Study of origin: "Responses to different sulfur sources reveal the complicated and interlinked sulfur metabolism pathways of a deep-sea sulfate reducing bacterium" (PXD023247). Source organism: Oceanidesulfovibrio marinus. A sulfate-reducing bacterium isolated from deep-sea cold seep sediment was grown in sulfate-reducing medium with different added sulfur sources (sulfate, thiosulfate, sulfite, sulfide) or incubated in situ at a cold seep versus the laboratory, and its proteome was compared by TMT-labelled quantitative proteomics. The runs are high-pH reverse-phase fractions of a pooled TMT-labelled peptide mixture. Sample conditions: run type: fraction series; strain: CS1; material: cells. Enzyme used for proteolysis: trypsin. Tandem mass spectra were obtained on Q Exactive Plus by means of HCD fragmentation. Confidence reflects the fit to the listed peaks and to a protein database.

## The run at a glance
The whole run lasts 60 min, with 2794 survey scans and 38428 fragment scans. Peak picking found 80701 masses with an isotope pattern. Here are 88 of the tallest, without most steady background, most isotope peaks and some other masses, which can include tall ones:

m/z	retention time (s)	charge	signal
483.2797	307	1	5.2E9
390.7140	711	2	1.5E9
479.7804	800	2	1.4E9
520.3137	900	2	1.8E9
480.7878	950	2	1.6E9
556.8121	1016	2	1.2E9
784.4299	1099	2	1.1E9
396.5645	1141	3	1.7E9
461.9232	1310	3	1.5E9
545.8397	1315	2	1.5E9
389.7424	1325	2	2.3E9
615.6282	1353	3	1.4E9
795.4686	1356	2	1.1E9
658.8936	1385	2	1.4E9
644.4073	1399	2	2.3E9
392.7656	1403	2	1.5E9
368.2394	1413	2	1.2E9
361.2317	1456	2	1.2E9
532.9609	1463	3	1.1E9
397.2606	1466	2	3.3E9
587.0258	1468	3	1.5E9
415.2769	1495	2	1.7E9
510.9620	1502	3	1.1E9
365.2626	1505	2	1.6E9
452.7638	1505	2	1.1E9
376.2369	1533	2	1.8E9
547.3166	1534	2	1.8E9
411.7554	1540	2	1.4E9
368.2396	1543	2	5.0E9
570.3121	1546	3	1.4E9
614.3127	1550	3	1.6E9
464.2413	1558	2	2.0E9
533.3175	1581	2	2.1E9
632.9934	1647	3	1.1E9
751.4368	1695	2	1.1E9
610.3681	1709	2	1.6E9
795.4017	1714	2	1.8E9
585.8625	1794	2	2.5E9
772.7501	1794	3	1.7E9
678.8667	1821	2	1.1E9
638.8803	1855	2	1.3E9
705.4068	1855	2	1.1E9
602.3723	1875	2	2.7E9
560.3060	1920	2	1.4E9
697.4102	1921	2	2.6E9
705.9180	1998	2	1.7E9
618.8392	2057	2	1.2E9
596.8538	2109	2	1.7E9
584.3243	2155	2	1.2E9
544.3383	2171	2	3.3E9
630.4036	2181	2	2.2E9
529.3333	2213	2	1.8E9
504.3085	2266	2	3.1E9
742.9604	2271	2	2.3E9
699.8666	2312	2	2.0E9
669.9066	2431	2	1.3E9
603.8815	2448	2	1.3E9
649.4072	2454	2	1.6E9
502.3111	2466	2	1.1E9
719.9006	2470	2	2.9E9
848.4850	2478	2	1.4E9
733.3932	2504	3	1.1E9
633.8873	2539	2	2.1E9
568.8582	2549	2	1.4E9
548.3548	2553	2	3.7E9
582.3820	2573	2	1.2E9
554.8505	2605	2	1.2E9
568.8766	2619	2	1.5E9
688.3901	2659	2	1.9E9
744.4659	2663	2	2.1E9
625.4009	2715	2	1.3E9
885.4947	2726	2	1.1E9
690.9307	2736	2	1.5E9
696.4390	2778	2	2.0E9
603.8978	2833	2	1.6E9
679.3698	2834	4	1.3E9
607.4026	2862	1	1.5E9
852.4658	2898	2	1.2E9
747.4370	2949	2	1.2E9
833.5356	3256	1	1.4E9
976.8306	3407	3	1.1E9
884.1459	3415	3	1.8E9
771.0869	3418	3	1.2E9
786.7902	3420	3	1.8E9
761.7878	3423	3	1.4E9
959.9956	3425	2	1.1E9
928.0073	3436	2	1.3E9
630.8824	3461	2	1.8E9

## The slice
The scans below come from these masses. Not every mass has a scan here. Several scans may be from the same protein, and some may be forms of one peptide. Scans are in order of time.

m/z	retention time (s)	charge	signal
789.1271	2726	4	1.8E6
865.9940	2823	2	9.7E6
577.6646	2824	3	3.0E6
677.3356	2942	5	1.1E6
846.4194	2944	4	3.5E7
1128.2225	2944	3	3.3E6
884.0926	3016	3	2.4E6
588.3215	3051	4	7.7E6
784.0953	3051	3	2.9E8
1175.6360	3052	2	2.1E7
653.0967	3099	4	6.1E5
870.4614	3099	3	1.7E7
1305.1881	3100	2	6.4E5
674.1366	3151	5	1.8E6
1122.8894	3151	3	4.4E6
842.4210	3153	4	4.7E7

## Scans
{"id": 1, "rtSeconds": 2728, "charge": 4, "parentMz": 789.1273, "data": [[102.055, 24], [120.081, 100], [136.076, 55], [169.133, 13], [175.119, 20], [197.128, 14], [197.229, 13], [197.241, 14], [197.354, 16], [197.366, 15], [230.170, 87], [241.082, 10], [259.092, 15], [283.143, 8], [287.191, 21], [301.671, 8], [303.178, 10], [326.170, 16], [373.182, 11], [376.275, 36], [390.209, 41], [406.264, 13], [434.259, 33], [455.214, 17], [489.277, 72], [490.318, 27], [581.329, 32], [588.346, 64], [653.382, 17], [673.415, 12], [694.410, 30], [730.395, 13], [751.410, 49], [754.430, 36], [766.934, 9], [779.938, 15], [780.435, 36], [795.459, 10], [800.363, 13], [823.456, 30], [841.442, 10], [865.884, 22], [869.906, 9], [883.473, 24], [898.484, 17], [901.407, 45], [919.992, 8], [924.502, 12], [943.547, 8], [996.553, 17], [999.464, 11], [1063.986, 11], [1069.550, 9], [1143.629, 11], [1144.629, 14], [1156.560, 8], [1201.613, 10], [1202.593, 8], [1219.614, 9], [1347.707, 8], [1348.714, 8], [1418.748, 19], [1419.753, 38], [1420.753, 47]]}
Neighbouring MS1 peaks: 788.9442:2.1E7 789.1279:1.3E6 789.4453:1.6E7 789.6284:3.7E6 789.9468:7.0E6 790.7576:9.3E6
Suggested sequence: LVFTHPFEAGHTM[Oxidation]DMAPVEEFYVVSQR
Confidence: 0.80
Runners-up: LVFTHPFEAGHTMDM[Oxidation]APVEEFYVVSQR - 0.10
Source protein: DUF4198 domain-containing protein (DQK91_18590, A0A6P1ZCS2)
Assignments, assuming the first: 175.119 -> y1; 303.178 -> y2; 390.209 -> y3; 489.277 -> y4; 588.346 -> y5; 751.410 -> y6; 898.484 -> y7; 1156.560 -> y9; 800.363 -> b14²⁺; 865.884 -> b15²⁺; 901.407 -> b16²⁺; 999.464 -> b18²⁺; 1063.986 -> b19²⁺; 373.182 -> y3-NH3; 326.170 -> internal-PVE; 455.214 -> internal-PVEE; 102.055 -> imm. E; 120.081 -> imm. F; 136.076 -> imm. Y

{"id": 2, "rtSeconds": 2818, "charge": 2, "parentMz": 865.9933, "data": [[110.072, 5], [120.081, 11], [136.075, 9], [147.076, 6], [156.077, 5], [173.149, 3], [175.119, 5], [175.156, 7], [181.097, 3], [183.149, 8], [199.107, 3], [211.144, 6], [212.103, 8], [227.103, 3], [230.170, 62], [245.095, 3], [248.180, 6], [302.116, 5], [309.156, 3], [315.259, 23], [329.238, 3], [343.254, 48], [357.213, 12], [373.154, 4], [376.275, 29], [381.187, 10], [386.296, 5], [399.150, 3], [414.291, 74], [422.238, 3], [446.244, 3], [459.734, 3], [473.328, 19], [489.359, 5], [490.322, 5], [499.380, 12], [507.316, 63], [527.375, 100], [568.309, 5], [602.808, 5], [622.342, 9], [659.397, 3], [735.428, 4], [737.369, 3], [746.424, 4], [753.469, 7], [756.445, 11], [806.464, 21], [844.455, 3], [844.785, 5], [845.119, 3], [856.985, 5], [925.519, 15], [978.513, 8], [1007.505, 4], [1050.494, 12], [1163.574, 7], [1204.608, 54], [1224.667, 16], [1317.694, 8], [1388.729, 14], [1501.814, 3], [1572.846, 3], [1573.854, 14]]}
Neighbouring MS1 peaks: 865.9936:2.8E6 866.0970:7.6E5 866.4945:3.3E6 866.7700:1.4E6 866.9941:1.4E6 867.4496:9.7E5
Suggested sequence: [TMT6plex]-IALPEGDALDMK[TMT6plex]
Confidence: 0.99
Source protein: DUF4198 domain-containing protein (DQK91_18590, A0A6P1ZCS2)
Assignments: 376.275 -> y1; 507.316 -> y2; 622.342 -> y3; 735.428 -> y4; 806.464 -> y5; 978.513 -> y7; 1204.608 -> y9; 602.808 -> y9²⁺; 1317.694 -> y10; 1388.729 -> y11; 343.254 -> b1; 414.291 -> b2; 527.375 -> b3; 753.469 -> b5; 925.519 -> b7; 1224.667 -> b10; 315.259 -> a1; 386.296 -> a2; 499.380 -> a3; 856.985 -> p-H2O²⁺; 183.149 -> internal-LP-CO; 199.107 -> internal-PE-CO; 211.144 -> internal-LP; 227.103 -> internal-PE; 399.150 -> internal-PEGD; 230.170 -> whole tag

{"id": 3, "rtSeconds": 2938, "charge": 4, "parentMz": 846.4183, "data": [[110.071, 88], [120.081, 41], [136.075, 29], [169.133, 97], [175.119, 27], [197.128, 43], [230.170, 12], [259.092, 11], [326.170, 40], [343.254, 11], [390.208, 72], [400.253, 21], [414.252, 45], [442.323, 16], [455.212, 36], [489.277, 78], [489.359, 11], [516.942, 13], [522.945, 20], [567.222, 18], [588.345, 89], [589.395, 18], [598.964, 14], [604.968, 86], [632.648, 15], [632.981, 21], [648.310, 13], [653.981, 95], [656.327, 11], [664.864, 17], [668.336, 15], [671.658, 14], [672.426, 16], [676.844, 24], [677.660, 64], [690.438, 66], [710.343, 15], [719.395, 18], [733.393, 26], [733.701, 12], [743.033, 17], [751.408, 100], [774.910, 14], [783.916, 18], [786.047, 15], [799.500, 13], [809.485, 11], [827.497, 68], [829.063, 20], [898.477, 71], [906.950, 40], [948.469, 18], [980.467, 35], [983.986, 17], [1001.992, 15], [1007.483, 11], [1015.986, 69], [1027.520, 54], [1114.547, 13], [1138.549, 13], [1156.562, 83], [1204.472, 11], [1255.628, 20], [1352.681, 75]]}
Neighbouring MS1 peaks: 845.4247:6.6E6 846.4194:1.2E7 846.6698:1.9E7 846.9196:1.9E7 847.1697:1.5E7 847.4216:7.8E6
Suggested sequence: [TMT6plex]-LVFTHPFEAGHTMDM[Oxidation]APVEEFYVVSQR
Confidence: 0.95
Source protein: DUF4198 domain-containing protein (DQK91_18590, A0A6P1ZCS2)
Assignments: 175.119 -> y1; 390.208 -> y3; 489.277 -> y4; 588.345 -> y5; 751.408 -> y6; 898.477 -> y7; 1027.520 -> y8; 1156.562 -> y9; 1255.628 -> y10; 1352.681 -> y11; 676.844 -> y11²⁺; 343.254 -> b1; 442.323 -> b2; 589.395 -> b3; 690.438 -> b4; 827.497 -> b5; 414.252 -> b5²⁺; 664.864 -> b10²⁺; 733.393 -> b11²⁺; 783.916 -> b12²⁺; 522.945 -> b12³⁺; 906.950 -> b14²⁺; 604.968 -> b14³⁺; 980.467 -> b15²⁺; 653.981 -> b15³⁺; 1015.986 -> b16²⁺; 677.660 -> b16³⁺; 743.033 -> b18³⁺; 786.047 -> b19³⁺; 829.063 -> b20³⁺; 1138.549 -> y9-H2O; 668.336 -> y11-NH3²⁺; 672.426 -> b4-H2O; 809.485 -> b5-H2O; 774.910 -> b12-H2O²⁺; 799.500 -> a5; 169.133 -> internal-PV-CO; 197.128 -> internal-PV; 259.092 -> internal-EE; 326.170 -> internal-PVE; 455.212 -> internal-PVEE; 110.071 -> imm. H; 120.081 -> imm. F; 136.075 -> imm. Y; 230.170 -> whole tag

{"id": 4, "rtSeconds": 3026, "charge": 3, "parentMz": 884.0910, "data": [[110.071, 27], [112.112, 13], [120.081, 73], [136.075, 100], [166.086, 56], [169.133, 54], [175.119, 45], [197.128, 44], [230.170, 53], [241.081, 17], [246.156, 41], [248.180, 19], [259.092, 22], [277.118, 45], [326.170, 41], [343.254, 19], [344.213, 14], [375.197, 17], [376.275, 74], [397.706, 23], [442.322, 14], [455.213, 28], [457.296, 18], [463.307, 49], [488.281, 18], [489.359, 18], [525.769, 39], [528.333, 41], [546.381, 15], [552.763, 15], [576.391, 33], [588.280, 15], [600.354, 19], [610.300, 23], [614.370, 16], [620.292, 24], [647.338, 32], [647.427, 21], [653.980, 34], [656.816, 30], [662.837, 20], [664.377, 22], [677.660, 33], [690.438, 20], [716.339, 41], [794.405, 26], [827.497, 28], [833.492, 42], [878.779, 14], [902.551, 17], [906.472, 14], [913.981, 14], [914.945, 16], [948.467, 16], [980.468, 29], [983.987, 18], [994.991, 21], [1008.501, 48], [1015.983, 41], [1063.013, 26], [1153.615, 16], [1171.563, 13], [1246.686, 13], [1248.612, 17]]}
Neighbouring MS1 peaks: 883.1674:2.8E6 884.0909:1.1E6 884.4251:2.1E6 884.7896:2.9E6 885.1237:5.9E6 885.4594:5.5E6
Relative to scan 3, this peptide measures about 732.39 Da lighter. Recurring here: that scan's b1, b2, b4, b5, b15²⁺ and b16²⁺. Shifted by that mass: scan 3's y7 to 166.086 (y1 here), y11 to 620.292 (y5 here).
Suggested sequence: [TMT6plex]-LVFTHPFEAGHTM[Oxidation]DMAPVEEF
Confidence: 0.75
Runners-up: [TMT6plex]-LVFTHPFEAGHTMDM[Oxidation]APVEEF - 0.05
Source protein: DUF4198 domain-containing protein (DQK91_18590, A0A6P1ZCS2)
Assignments, assuming the first: 166.086 -> y1; 620.292 -> y5; 343.254 -> b1; 442.322 -> b2; 690.438 -> b4; 827.497 -> b5; 914.945 -> b14²⁺; 980.468 -> b15²⁺; 1015.983 -> b16²⁺; 277.118 -> y2-H2O; 326.170 -> internal-PVE; 455.213 -> internal-PVEE; 110.071 -> imm. H; 120.081 -> imm. F; 230.170 -> whole tag

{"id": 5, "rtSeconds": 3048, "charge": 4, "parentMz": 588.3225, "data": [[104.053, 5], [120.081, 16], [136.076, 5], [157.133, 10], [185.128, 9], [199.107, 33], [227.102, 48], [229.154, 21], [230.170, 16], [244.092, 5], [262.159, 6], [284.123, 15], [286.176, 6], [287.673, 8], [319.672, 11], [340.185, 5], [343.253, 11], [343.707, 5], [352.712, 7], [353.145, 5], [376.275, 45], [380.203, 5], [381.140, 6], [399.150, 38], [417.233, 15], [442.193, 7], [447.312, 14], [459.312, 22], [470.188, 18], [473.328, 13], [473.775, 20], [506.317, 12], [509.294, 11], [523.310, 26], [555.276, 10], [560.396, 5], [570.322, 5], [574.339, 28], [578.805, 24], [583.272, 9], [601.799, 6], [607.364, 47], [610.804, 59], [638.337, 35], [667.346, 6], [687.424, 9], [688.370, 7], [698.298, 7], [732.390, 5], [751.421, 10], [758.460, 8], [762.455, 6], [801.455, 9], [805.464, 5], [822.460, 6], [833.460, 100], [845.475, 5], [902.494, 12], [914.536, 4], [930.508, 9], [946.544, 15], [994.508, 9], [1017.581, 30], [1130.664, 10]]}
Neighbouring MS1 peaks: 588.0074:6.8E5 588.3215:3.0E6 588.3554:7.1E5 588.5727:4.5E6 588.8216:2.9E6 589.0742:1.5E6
Suggested sequence: [TMT6plex]-IYTPEIALPEGDALDM[Oxidation]K[TMT6plex]
Confidence: 0.99
Source protein: DUF4198 domain-containing protein (DQK91_18590, A0A6P1ZCS2)
Assignments: 376.275 -> y1; 523.310 -> y2; 262.159 -> y2²⁺; 638.337 -> y3; 319.672 -> y3²⁺; 751.421 -> y4; 822.460 -> y5; 994.508 -> y7; 610.804 -> y9²⁺; 667.346 -> y10²⁺; 343.253 -> b1; 506.317 -> b2; 607.364 -> b3; 833.460 -> b5; 946.544 -> b6; 1017.581 -> b7; 1130.664 -> b8; 459.312 -> y2-CH4SO; 574.339 -> y3-CH4SO; 287.673 -> y3-CH4SO²⁺; 687.424 -> y4-CH4SO; 758.460 -> y5-CH4SO; 930.508 -> y7-CH4SO; 578.805 -> y9-CH4SO²⁺; 601.799 -> y9-H2O²⁺; 805.464 -> a5; 157.133 -> internal-IA-CO; 185.128 -> internal-IA; 199.107 -> internal-TP; 227.102 -> internal-PE; 244.092 -> internal-GDA; 284.123 -> internal-PEG; 340.185 -> internal-PEI; 399.150 -> internal-PEGD; 470.188 -> internal-PEGDA; 583.272 -> internal-PEGDAL; 104.053 -> imm. M; 136.076 -> imm. Y; 230.170 -> whole tag

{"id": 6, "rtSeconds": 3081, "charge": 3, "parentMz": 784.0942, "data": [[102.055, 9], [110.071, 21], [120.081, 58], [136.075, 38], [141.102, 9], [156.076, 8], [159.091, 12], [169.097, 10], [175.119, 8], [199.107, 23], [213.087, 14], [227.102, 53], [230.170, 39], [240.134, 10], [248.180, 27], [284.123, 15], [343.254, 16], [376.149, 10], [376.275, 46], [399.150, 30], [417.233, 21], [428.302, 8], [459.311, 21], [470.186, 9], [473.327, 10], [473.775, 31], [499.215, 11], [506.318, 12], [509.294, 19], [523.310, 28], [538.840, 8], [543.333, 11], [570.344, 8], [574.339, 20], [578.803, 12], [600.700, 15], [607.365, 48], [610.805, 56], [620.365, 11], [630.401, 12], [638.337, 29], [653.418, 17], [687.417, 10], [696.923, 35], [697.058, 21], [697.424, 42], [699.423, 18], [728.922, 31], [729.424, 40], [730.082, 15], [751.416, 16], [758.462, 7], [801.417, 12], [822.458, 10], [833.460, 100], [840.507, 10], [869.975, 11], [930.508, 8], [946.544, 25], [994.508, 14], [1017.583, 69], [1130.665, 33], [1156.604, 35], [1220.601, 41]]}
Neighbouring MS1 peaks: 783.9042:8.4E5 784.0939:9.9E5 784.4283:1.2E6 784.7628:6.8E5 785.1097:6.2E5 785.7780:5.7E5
Same neutral mass as scan 5, in a different charge state. The peaks in common include scan 5's b8, y1, y2, y3, y4, y5, y7 and y9²⁺.
Suggested sequence: [TMT6plex]-IYTPEIALPEGDALDM[Oxidation]K[TMT6plex]
Confidence: 0.99
Source protein: DUF4198 domain-containing protein (DQK91_18590, A0A6P1ZCS2)
Assignments: 376.275 -> y1; 523.310 -> y2; 638.337 -> y3; 751.416 -> y4; 822.458 -> y5; 994.508 -> y7; 1220.601 -> y9; 610.805 -> y9²⁺; 343.254 -> b1; 506.318 -> b2; 607.365 -> b3; 833.460 -> b5; 946.544 -> b6; 1017.583 -> b7; 1130.665 -> b8; 459.311 -> y2-CH4SO; 574.339 -> y3-CH4SO; 758.462 -> y5-CH4SO; 930.508 -> y7-CH4SO; 1156.604 -> y9-CH4SO; 578.803 -> y9-CH4SO²⁺; 284.123 -> internal-PEG; 399.150 -> internal-PEGD; 470.186 -> internal-PEGDA; 102.055 -> imm. E; 136.075 -> imm. Y; 230.170 -> whole tag

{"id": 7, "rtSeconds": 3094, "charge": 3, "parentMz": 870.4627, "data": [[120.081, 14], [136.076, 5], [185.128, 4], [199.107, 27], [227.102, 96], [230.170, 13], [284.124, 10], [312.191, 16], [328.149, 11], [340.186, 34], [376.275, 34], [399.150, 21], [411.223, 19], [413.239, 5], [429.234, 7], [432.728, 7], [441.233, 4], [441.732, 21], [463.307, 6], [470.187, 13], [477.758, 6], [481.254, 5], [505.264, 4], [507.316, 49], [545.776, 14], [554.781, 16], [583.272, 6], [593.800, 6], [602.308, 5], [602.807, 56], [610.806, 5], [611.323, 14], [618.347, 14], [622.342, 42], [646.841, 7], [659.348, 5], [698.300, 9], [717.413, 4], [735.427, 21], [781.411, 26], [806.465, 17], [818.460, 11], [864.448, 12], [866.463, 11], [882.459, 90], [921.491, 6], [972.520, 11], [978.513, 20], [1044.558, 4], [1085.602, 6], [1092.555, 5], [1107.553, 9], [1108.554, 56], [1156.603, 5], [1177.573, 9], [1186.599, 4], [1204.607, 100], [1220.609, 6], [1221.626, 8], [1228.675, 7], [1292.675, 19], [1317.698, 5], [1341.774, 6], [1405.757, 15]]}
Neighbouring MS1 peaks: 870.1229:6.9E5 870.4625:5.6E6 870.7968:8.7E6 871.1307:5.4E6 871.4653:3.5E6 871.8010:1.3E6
Compared with scan 2, this peptide measures about 878.39 Da heavier. Shared peaks include that scan's y2, y3, y4, y5, y7, y9, y9²⁺ and y10. Moved by the same mass: scan 2's b2 to 1292.675 (b9 here), b3 to 1405.757 (b10 here).
Suggested sequence: [TMT6plex]-QM[Oxidation]IYTPEIALPEGDALDMK[TMT6plex]
Confidence: 0.99
Source protein: DUF4198 domain-containing protein (DQK91_18590, A0A6P1ZCS2)
Assignments: 376.275 -> y1; 507.316 -> y2; 622.342 -> y3; 735.427 -> y4; 806.465 -> y5; 921.491 -> y6; 978.513 -> y7; 1107.553 -> y8; 1204.607 -> y9; 602.807 -> y9²⁺; 1317.698 -> y10; 659.348 -> y10²⁺; 505.264 -> b2; 618.347 -> b3; 781.411 -> b4; 882.459 -> b5; 1108.554 -> b7; 1292.675 -> b9; 1405.757 -> b10; 717.413 -> y4-H2O; 1186.599 -> y9-H2O; 593.800 -> y9-H2O²⁺; 818.460 -> b5-CH4SO; 1044.558 -> b7-CH4SO; 1228.675 -> b9-CH4SO; 185.128 -> internal-IA; 199.107 -> internal-TP; 227.102 -> internal-PE; 284.124 -> internal-PEG; 328.149 -> internal-TPE; 340.186 -> internal-PEI; 399.150 -> internal-PEGD; 411.223 -> internal-PEIA; 441.233 -> internal-TPEI; 470.187 -> internal-PEGDA; 583.272 -> internal-PEGDAL; 136.076 -> imm. Y; 230.170 -> whole tag

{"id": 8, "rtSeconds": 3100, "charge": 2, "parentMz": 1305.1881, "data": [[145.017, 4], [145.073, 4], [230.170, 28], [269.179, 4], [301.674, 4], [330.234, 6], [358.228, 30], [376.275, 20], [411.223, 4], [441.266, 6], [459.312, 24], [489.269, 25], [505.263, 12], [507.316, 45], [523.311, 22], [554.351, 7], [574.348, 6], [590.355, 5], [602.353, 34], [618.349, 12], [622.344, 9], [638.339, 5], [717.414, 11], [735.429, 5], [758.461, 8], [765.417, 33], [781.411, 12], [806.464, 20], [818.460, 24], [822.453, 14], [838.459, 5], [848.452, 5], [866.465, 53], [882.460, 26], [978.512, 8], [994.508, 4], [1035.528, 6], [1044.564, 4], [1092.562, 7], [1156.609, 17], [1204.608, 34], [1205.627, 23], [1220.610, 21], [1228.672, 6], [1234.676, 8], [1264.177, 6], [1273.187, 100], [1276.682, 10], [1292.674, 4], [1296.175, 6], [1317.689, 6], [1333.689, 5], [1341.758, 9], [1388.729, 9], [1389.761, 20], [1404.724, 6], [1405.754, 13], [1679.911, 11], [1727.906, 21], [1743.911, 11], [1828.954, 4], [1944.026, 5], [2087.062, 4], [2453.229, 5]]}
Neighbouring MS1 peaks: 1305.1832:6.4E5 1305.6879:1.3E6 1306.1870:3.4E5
Same neutral mass as scan 7, at another charge and at about the same time. A modification may sit on another residue here, which would move the fragments between the two sites. Shared peaks include scan 7's y1, y2, y3, y4, y5 and y7.
Suggested sequence: [TMT6plex]-QMIYTPEIALP[Oxidation]EGDALDMK[TMT6plex]
Confidence: 0.75
Runners-up: [TMT6plex]-QMIYTPEIALPEGDALDM[Oxidation]K[TMT6plex] - 0.25
Source protein: DUF4198 domain-containing protein (DQK91_18590, A0A6P1ZCS2)
Assignments, assuming the first: 376.275 -> y1; 507.316 -> y2; 622.344 -> y3; 735.429 -> y4; 806.464 -> y5; 978.512 -> y7; 1220.610 -> y9; 1333.689 -> y10; 1404.724 -> y11; 1743.911 -> y14; 358.228 -> b1; 489.269 -> b2; 602.353 -> b3; 765.417 -> b4; 866.465 -> b5; 1092.562 -> b7; 1276.682 -> b9; 1389.761 -> b10; 717.414 -> y4-H2O; 848.452 -> b5-H2O; 330.234 -> a1; 1296.175 -> p-H2O²⁺; 411.223 -> internal-PEIA; 230.170 -> whole tag

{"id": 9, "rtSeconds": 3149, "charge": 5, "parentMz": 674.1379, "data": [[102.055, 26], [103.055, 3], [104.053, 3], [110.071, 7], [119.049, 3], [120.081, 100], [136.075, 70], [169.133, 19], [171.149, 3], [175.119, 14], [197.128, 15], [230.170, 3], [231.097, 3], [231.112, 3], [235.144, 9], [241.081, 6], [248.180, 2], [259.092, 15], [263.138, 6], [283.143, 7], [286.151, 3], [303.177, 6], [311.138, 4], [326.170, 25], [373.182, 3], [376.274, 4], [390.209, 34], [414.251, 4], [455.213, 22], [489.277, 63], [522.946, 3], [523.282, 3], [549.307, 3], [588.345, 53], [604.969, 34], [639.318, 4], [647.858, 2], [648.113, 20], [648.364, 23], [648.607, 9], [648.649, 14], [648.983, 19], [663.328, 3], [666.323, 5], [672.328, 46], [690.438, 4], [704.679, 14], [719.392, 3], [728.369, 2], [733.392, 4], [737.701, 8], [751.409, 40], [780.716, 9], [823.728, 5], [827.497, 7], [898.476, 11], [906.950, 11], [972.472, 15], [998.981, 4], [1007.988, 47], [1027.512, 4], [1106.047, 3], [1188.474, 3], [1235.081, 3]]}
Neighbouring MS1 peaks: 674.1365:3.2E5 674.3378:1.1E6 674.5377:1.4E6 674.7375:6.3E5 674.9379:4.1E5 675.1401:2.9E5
Relative to scan 3, the neutral mass is about 15.99 Da lighter. Recurring here: scan 3's b14³⁺, y1, y3, y4, y5, y6, y7 and y8. Shifted by that mass, divided by the ion's charge: scan 3's b15²⁺ to 972.472, b15³⁺ to 648.649, b16²⁺ to 1007.988, b16³⁺ to 672.328, b18³⁺ to 737.701.
Suggested sequence: [TMT6plex]-LVFTHPFEAGHTMDMAPVEEFYVVSQR
Confidence: 0.99
Source protein: DUF4198 domain-containing protein (DQK91_18590, A0A6P1ZCS2)
Assignments: 175.119 -> y1; 303.177 -> y2; 390.209 -> y3; 489.277 -> y4; 588.345 -> y5; 751.409 -> y6; 898.476 -> y7; 1027.512 -> y8; 690.438 -> b4; 827.497 -> b5; 414.251 -> b5²⁺; 733.392 -> b11²⁺; 522.946 -> b12³⁺; 906.950 -> b14²⁺; 604.969 -> b14³⁺; 972.472 -> b15²⁺; 648.649 -> b15³⁺; 1007.988 -> b16²⁺; 672.328 -> b16³⁺; 704.679 -> b17³⁺; 1106.047 -> b18²⁺; 737.701 -> b18³⁺; 780.716 -> b19³⁺; 1235.081 -> b20²⁺; 823.728 -> b20³⁺; 286.151 -> y2-NH3; 373.182 -> y3-NH3; 998.981 -> b16-H2O²⁺; 169.133 -> internal-PV-CO; 197.128 -> internal-PV; 231.097 -> internal-EE-CO; 235.144 -> internal-YV-CO; 241.081 -> internal-EE-H2O; 259.092 -> internal-EE; 263.138 -> internal-YV; 283.143 -> internal-FY-CO; 311.138 -> internal-FY; 326.170 -> internal-PVE; 455.213 -> internal-PVEE; 102.055 -> imm. E; 104.053 -> imm. M; 110.071 -> imm. H; 120.081 -> imm. F; 136.075 -> imm. Y; 230.170 -> whole tag; 523.282 -> b12³⁺ iso1; 648.983 -> b15³⁺ iso1

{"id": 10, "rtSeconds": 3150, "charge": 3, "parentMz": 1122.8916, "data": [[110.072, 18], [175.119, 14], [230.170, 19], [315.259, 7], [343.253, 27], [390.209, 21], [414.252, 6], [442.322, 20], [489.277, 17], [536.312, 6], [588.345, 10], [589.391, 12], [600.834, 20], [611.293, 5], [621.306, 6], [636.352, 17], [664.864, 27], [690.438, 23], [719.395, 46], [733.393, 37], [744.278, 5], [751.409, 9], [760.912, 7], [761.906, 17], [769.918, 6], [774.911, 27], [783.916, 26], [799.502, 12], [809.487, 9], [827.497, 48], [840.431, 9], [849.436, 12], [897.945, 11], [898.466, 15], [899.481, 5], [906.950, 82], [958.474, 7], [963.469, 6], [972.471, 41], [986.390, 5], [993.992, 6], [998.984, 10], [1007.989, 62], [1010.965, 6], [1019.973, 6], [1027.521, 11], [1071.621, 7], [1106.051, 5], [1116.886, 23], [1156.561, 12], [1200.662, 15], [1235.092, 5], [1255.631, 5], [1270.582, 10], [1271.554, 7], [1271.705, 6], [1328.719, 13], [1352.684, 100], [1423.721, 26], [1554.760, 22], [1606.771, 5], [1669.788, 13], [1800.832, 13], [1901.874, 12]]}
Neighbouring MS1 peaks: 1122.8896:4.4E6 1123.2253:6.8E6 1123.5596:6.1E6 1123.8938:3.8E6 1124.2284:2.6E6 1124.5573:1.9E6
The same neutral mass as scan 9, at another charge and at about the same time. The peaks in common include that scan's b18²⁺, b20²⁺, y1, y3, y4, y5, y6 and y8.
Suggested sequence: [TMT6plex]-LVFTHPFEAGHTMDMAPVEEFYVVSQR
Confidence: 0.99
Source protein: DUF4198 domain-containing protein (DQK91_18590, A0A6P1ZCS2)
Assignments: 175.119 -> y1; 390.209 -> y3; 489.277 -> y4; 588.345 -> y5; 751.409 -> y6; 1027.521 -> y8; 1156.561 -> y9; 1255.631 -> y10; 1352.684 -> y11; 1423.721 -> y12; 1554.760 -> y13; 1669.788 -> y14; 1800.832 -> y15; 1901.874 -> y16; 1019.973 -> y17²⁺; 1270.582 -> y22²⁺; 343.253 -> b1; 442.322 -> b2; 589.391 -> b3; 690.438 -> b4; 827.497 -> b5; 414.252 -> b5²⁺; 1071.621 -> b7; 536.312 -> b7²⁺; 1200.662 -> b8; 600.834 -> b8²⁺; 1271.705 -> b9; 636.352 -> b9²⁺; 1328.719 -> b10; 664.864 -> b10²⁺; 733.393 -> b11²⁺; 783.916 -> b12²⁺; 849.436 -> b13²⁺; 906.950 -> b14²⁺; 972.471 -> b15²⁺; 1007.989 -> b16²⁺; 1106.051 -> b18²⁺; 1235.092 -> b20²⁺; 1010.965 -> y17-H2O²⁺; 809.487 -> b5-H2O; 774.911 -> b12-H2O²⁺; 840.431 -> b13-H2O²⁺; 897.945 -> b14-H2O²⁺; 963.469 -> b15-H2O²⁺; 998.984 -> b16-H2O²⁺; 315.259 -> a1; 799.502 -> a5; 1116.886 -> p-H2O³⁺; 110.072 -> imm. H; 230.170 -> whole tag

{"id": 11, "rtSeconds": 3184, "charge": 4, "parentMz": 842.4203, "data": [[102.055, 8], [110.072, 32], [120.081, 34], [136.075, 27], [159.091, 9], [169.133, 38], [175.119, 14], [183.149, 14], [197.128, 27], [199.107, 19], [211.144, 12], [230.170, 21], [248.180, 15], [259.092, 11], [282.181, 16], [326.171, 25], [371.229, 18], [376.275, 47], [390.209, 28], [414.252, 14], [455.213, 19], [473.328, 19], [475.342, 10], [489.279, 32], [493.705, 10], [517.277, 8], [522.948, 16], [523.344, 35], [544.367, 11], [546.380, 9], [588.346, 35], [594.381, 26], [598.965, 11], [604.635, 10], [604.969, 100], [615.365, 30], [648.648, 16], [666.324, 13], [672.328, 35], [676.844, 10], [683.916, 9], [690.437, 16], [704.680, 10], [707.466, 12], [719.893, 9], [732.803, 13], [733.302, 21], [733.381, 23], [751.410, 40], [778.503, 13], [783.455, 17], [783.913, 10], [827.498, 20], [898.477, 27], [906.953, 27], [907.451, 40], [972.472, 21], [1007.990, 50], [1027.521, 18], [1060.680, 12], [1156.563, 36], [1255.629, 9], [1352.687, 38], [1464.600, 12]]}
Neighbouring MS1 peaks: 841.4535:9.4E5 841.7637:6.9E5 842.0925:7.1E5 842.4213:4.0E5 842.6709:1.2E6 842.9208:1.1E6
Same neutral mass as scan 10, in a different charge state. The peaks in common include scan 10's y3, y4, y5, y6, y8, y9, y10 and y11.
Suggested sequence: [TMT6plex]-LVFTHPFEAGHTMDMAPVEEFYVVSQR
Confidence: 0.99
Source protein: DUF4198 domain-containing protein (DQK91_18590, A0A6P1ZCS2)
Assignments: 175.119 -> y1; 390.209 -> y3; 489.279 -> y4; 588.346 -> y5; 751.410 -> y6; 898.477 -> y7; 1027.521 -> y8; 1156.563 -> y9; 1255.629 -> y10; 1352.687 -> y11; 676.844 -> y11²⁺; 690.437 -> b4; 827.498 -> b5; 414.252 -> b5²⁺; 783.913 -> b12²⁺; 522.948 -> b12³⁺; 906.953 -> b14²⁺; 604.969 -> b14³⁺; 972.472 -> b15²⁺; 648.648 -> b15³⁺; 1007.990 -> b16²⁺; 672.328 -> b16³⁺; 704.680 -> b17³⁺; 169.133 -> internal-PV-CO; 197.128 -> internal-PV; 259.092 -> internal-EE; 326.171 -> internal-PVE; 455.213 -> internal-PVEE; 102.055 -> imm. E; 110.072 -> imm. H; 120.081 -> imm. F; 136.075 -> imm. Y; 230.170 -> whole tag; 907.451 -> b14²⁺ iso1

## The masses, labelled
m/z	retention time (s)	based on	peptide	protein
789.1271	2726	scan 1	LVFTHPFEAGHTM[Oxidation]DMAPVEEFYVVSQR (site uncertain)	DUF4198 domain-containing protein (A0A6P1ZCS2)
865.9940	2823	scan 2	[TMT6plex]-IALPEGDALDMK[TMT6plex]	DUF4198 domain-containing protein (A0A6P1ZCS2)
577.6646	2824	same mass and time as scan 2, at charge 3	[TMT6plex]-IALPEGDALDMK[TMT6plex]	DUF4198 domain-containing protein (A0A6P1ZCS2)
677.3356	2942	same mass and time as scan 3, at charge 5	[TMT6plex]-LVFTHPFEAGHTMDM[Oxidation]APVEEFYVVSQR	DUF4198 domain-containing protein (A0A6P1ZCS2)
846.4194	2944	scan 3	[TMT6plex]-LVFTHPFEAGHTMDM[Oxidation]APVEEFYVVSQR	DUF4198 domain-containing protein (A0A6P1ZCS2)
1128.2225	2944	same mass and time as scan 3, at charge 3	[TMT6plex]-LVFTHPFEAGHTMDM[Oxidation]APVEEFYVVSQR	DUF4198 domain-containing protein (A0A6P1ZCS2)
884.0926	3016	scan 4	[TMT6plex]-LVFTHPFEAGHTM[Oxidation]DMAPVEEF (site uncertain)	DUF4198 domain-containing protein (A0A6P1ZCS2)
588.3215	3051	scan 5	[TMT6plex]-IYTPEIALPEGDALDM[Oxidation]K[TMT6plex]	DUF4198 domain-containing protein (A0A6P1ZCS2)
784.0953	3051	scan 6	[TMT6plex]-IYTPEIALPEGDALDM[Oxidation]K[TMT6plex]	DUF4198 domain-containing protein (A0A6P1ZCS2)
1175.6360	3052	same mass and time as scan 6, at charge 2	[TMT6plex]-IYTPEIALPEGDALDM[Oxidation]K[TMT6plex]	DUF4198 domain-containing protein (A0A6P1ZCS2)
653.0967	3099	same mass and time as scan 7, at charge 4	[TMT6plex]-QM[Oxidation]IYTPEIALPEGDALDMK[TMT6plex]	DUF4198 domain-containing protein (A0A6P1ZCS2)
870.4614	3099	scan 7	[TMT6plex]-QM[Oxidation]IYTPEIALPEGDALDMK[TMT6plex]	DUF4198 domain-containing protein (A0A6P1ZCS2)
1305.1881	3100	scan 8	[TMT6plex]-QMIYTPEIALP[Oxidation]EGDALDMK[TMT6plex] (site uncertain)	DUF4198 domain-containing protein (A0A6P1ZCS2)
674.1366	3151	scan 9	[TMT6plex]-LVFTHPFEAGHTMDMAPVEEFYVVSQR	DUF4198 domain-containing protein (A0A6P1ZCS2)
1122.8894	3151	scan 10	[TMT6plex]-LVFTHPFEAGHTMDMAPVEEFYVVSQR	DUF4198 domain-containing protein (A0A6P1ZCS2)
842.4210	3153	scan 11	[TMT6plex]-LVFTHPFEAGHTMDMAPVEEFYVVSQR	DUF4198 domain-containing protein (A0A6P1ZCS2)

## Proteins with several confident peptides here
- Scans 1, 2, 3, 4, 5, 6, 7, 8, 9, 10 and 11: 5 peptides of DUF4198 domain-containing protein (DQK91_18590, A0A6P1ZCS2). These scans cover residues 23-68 of its 273 residues.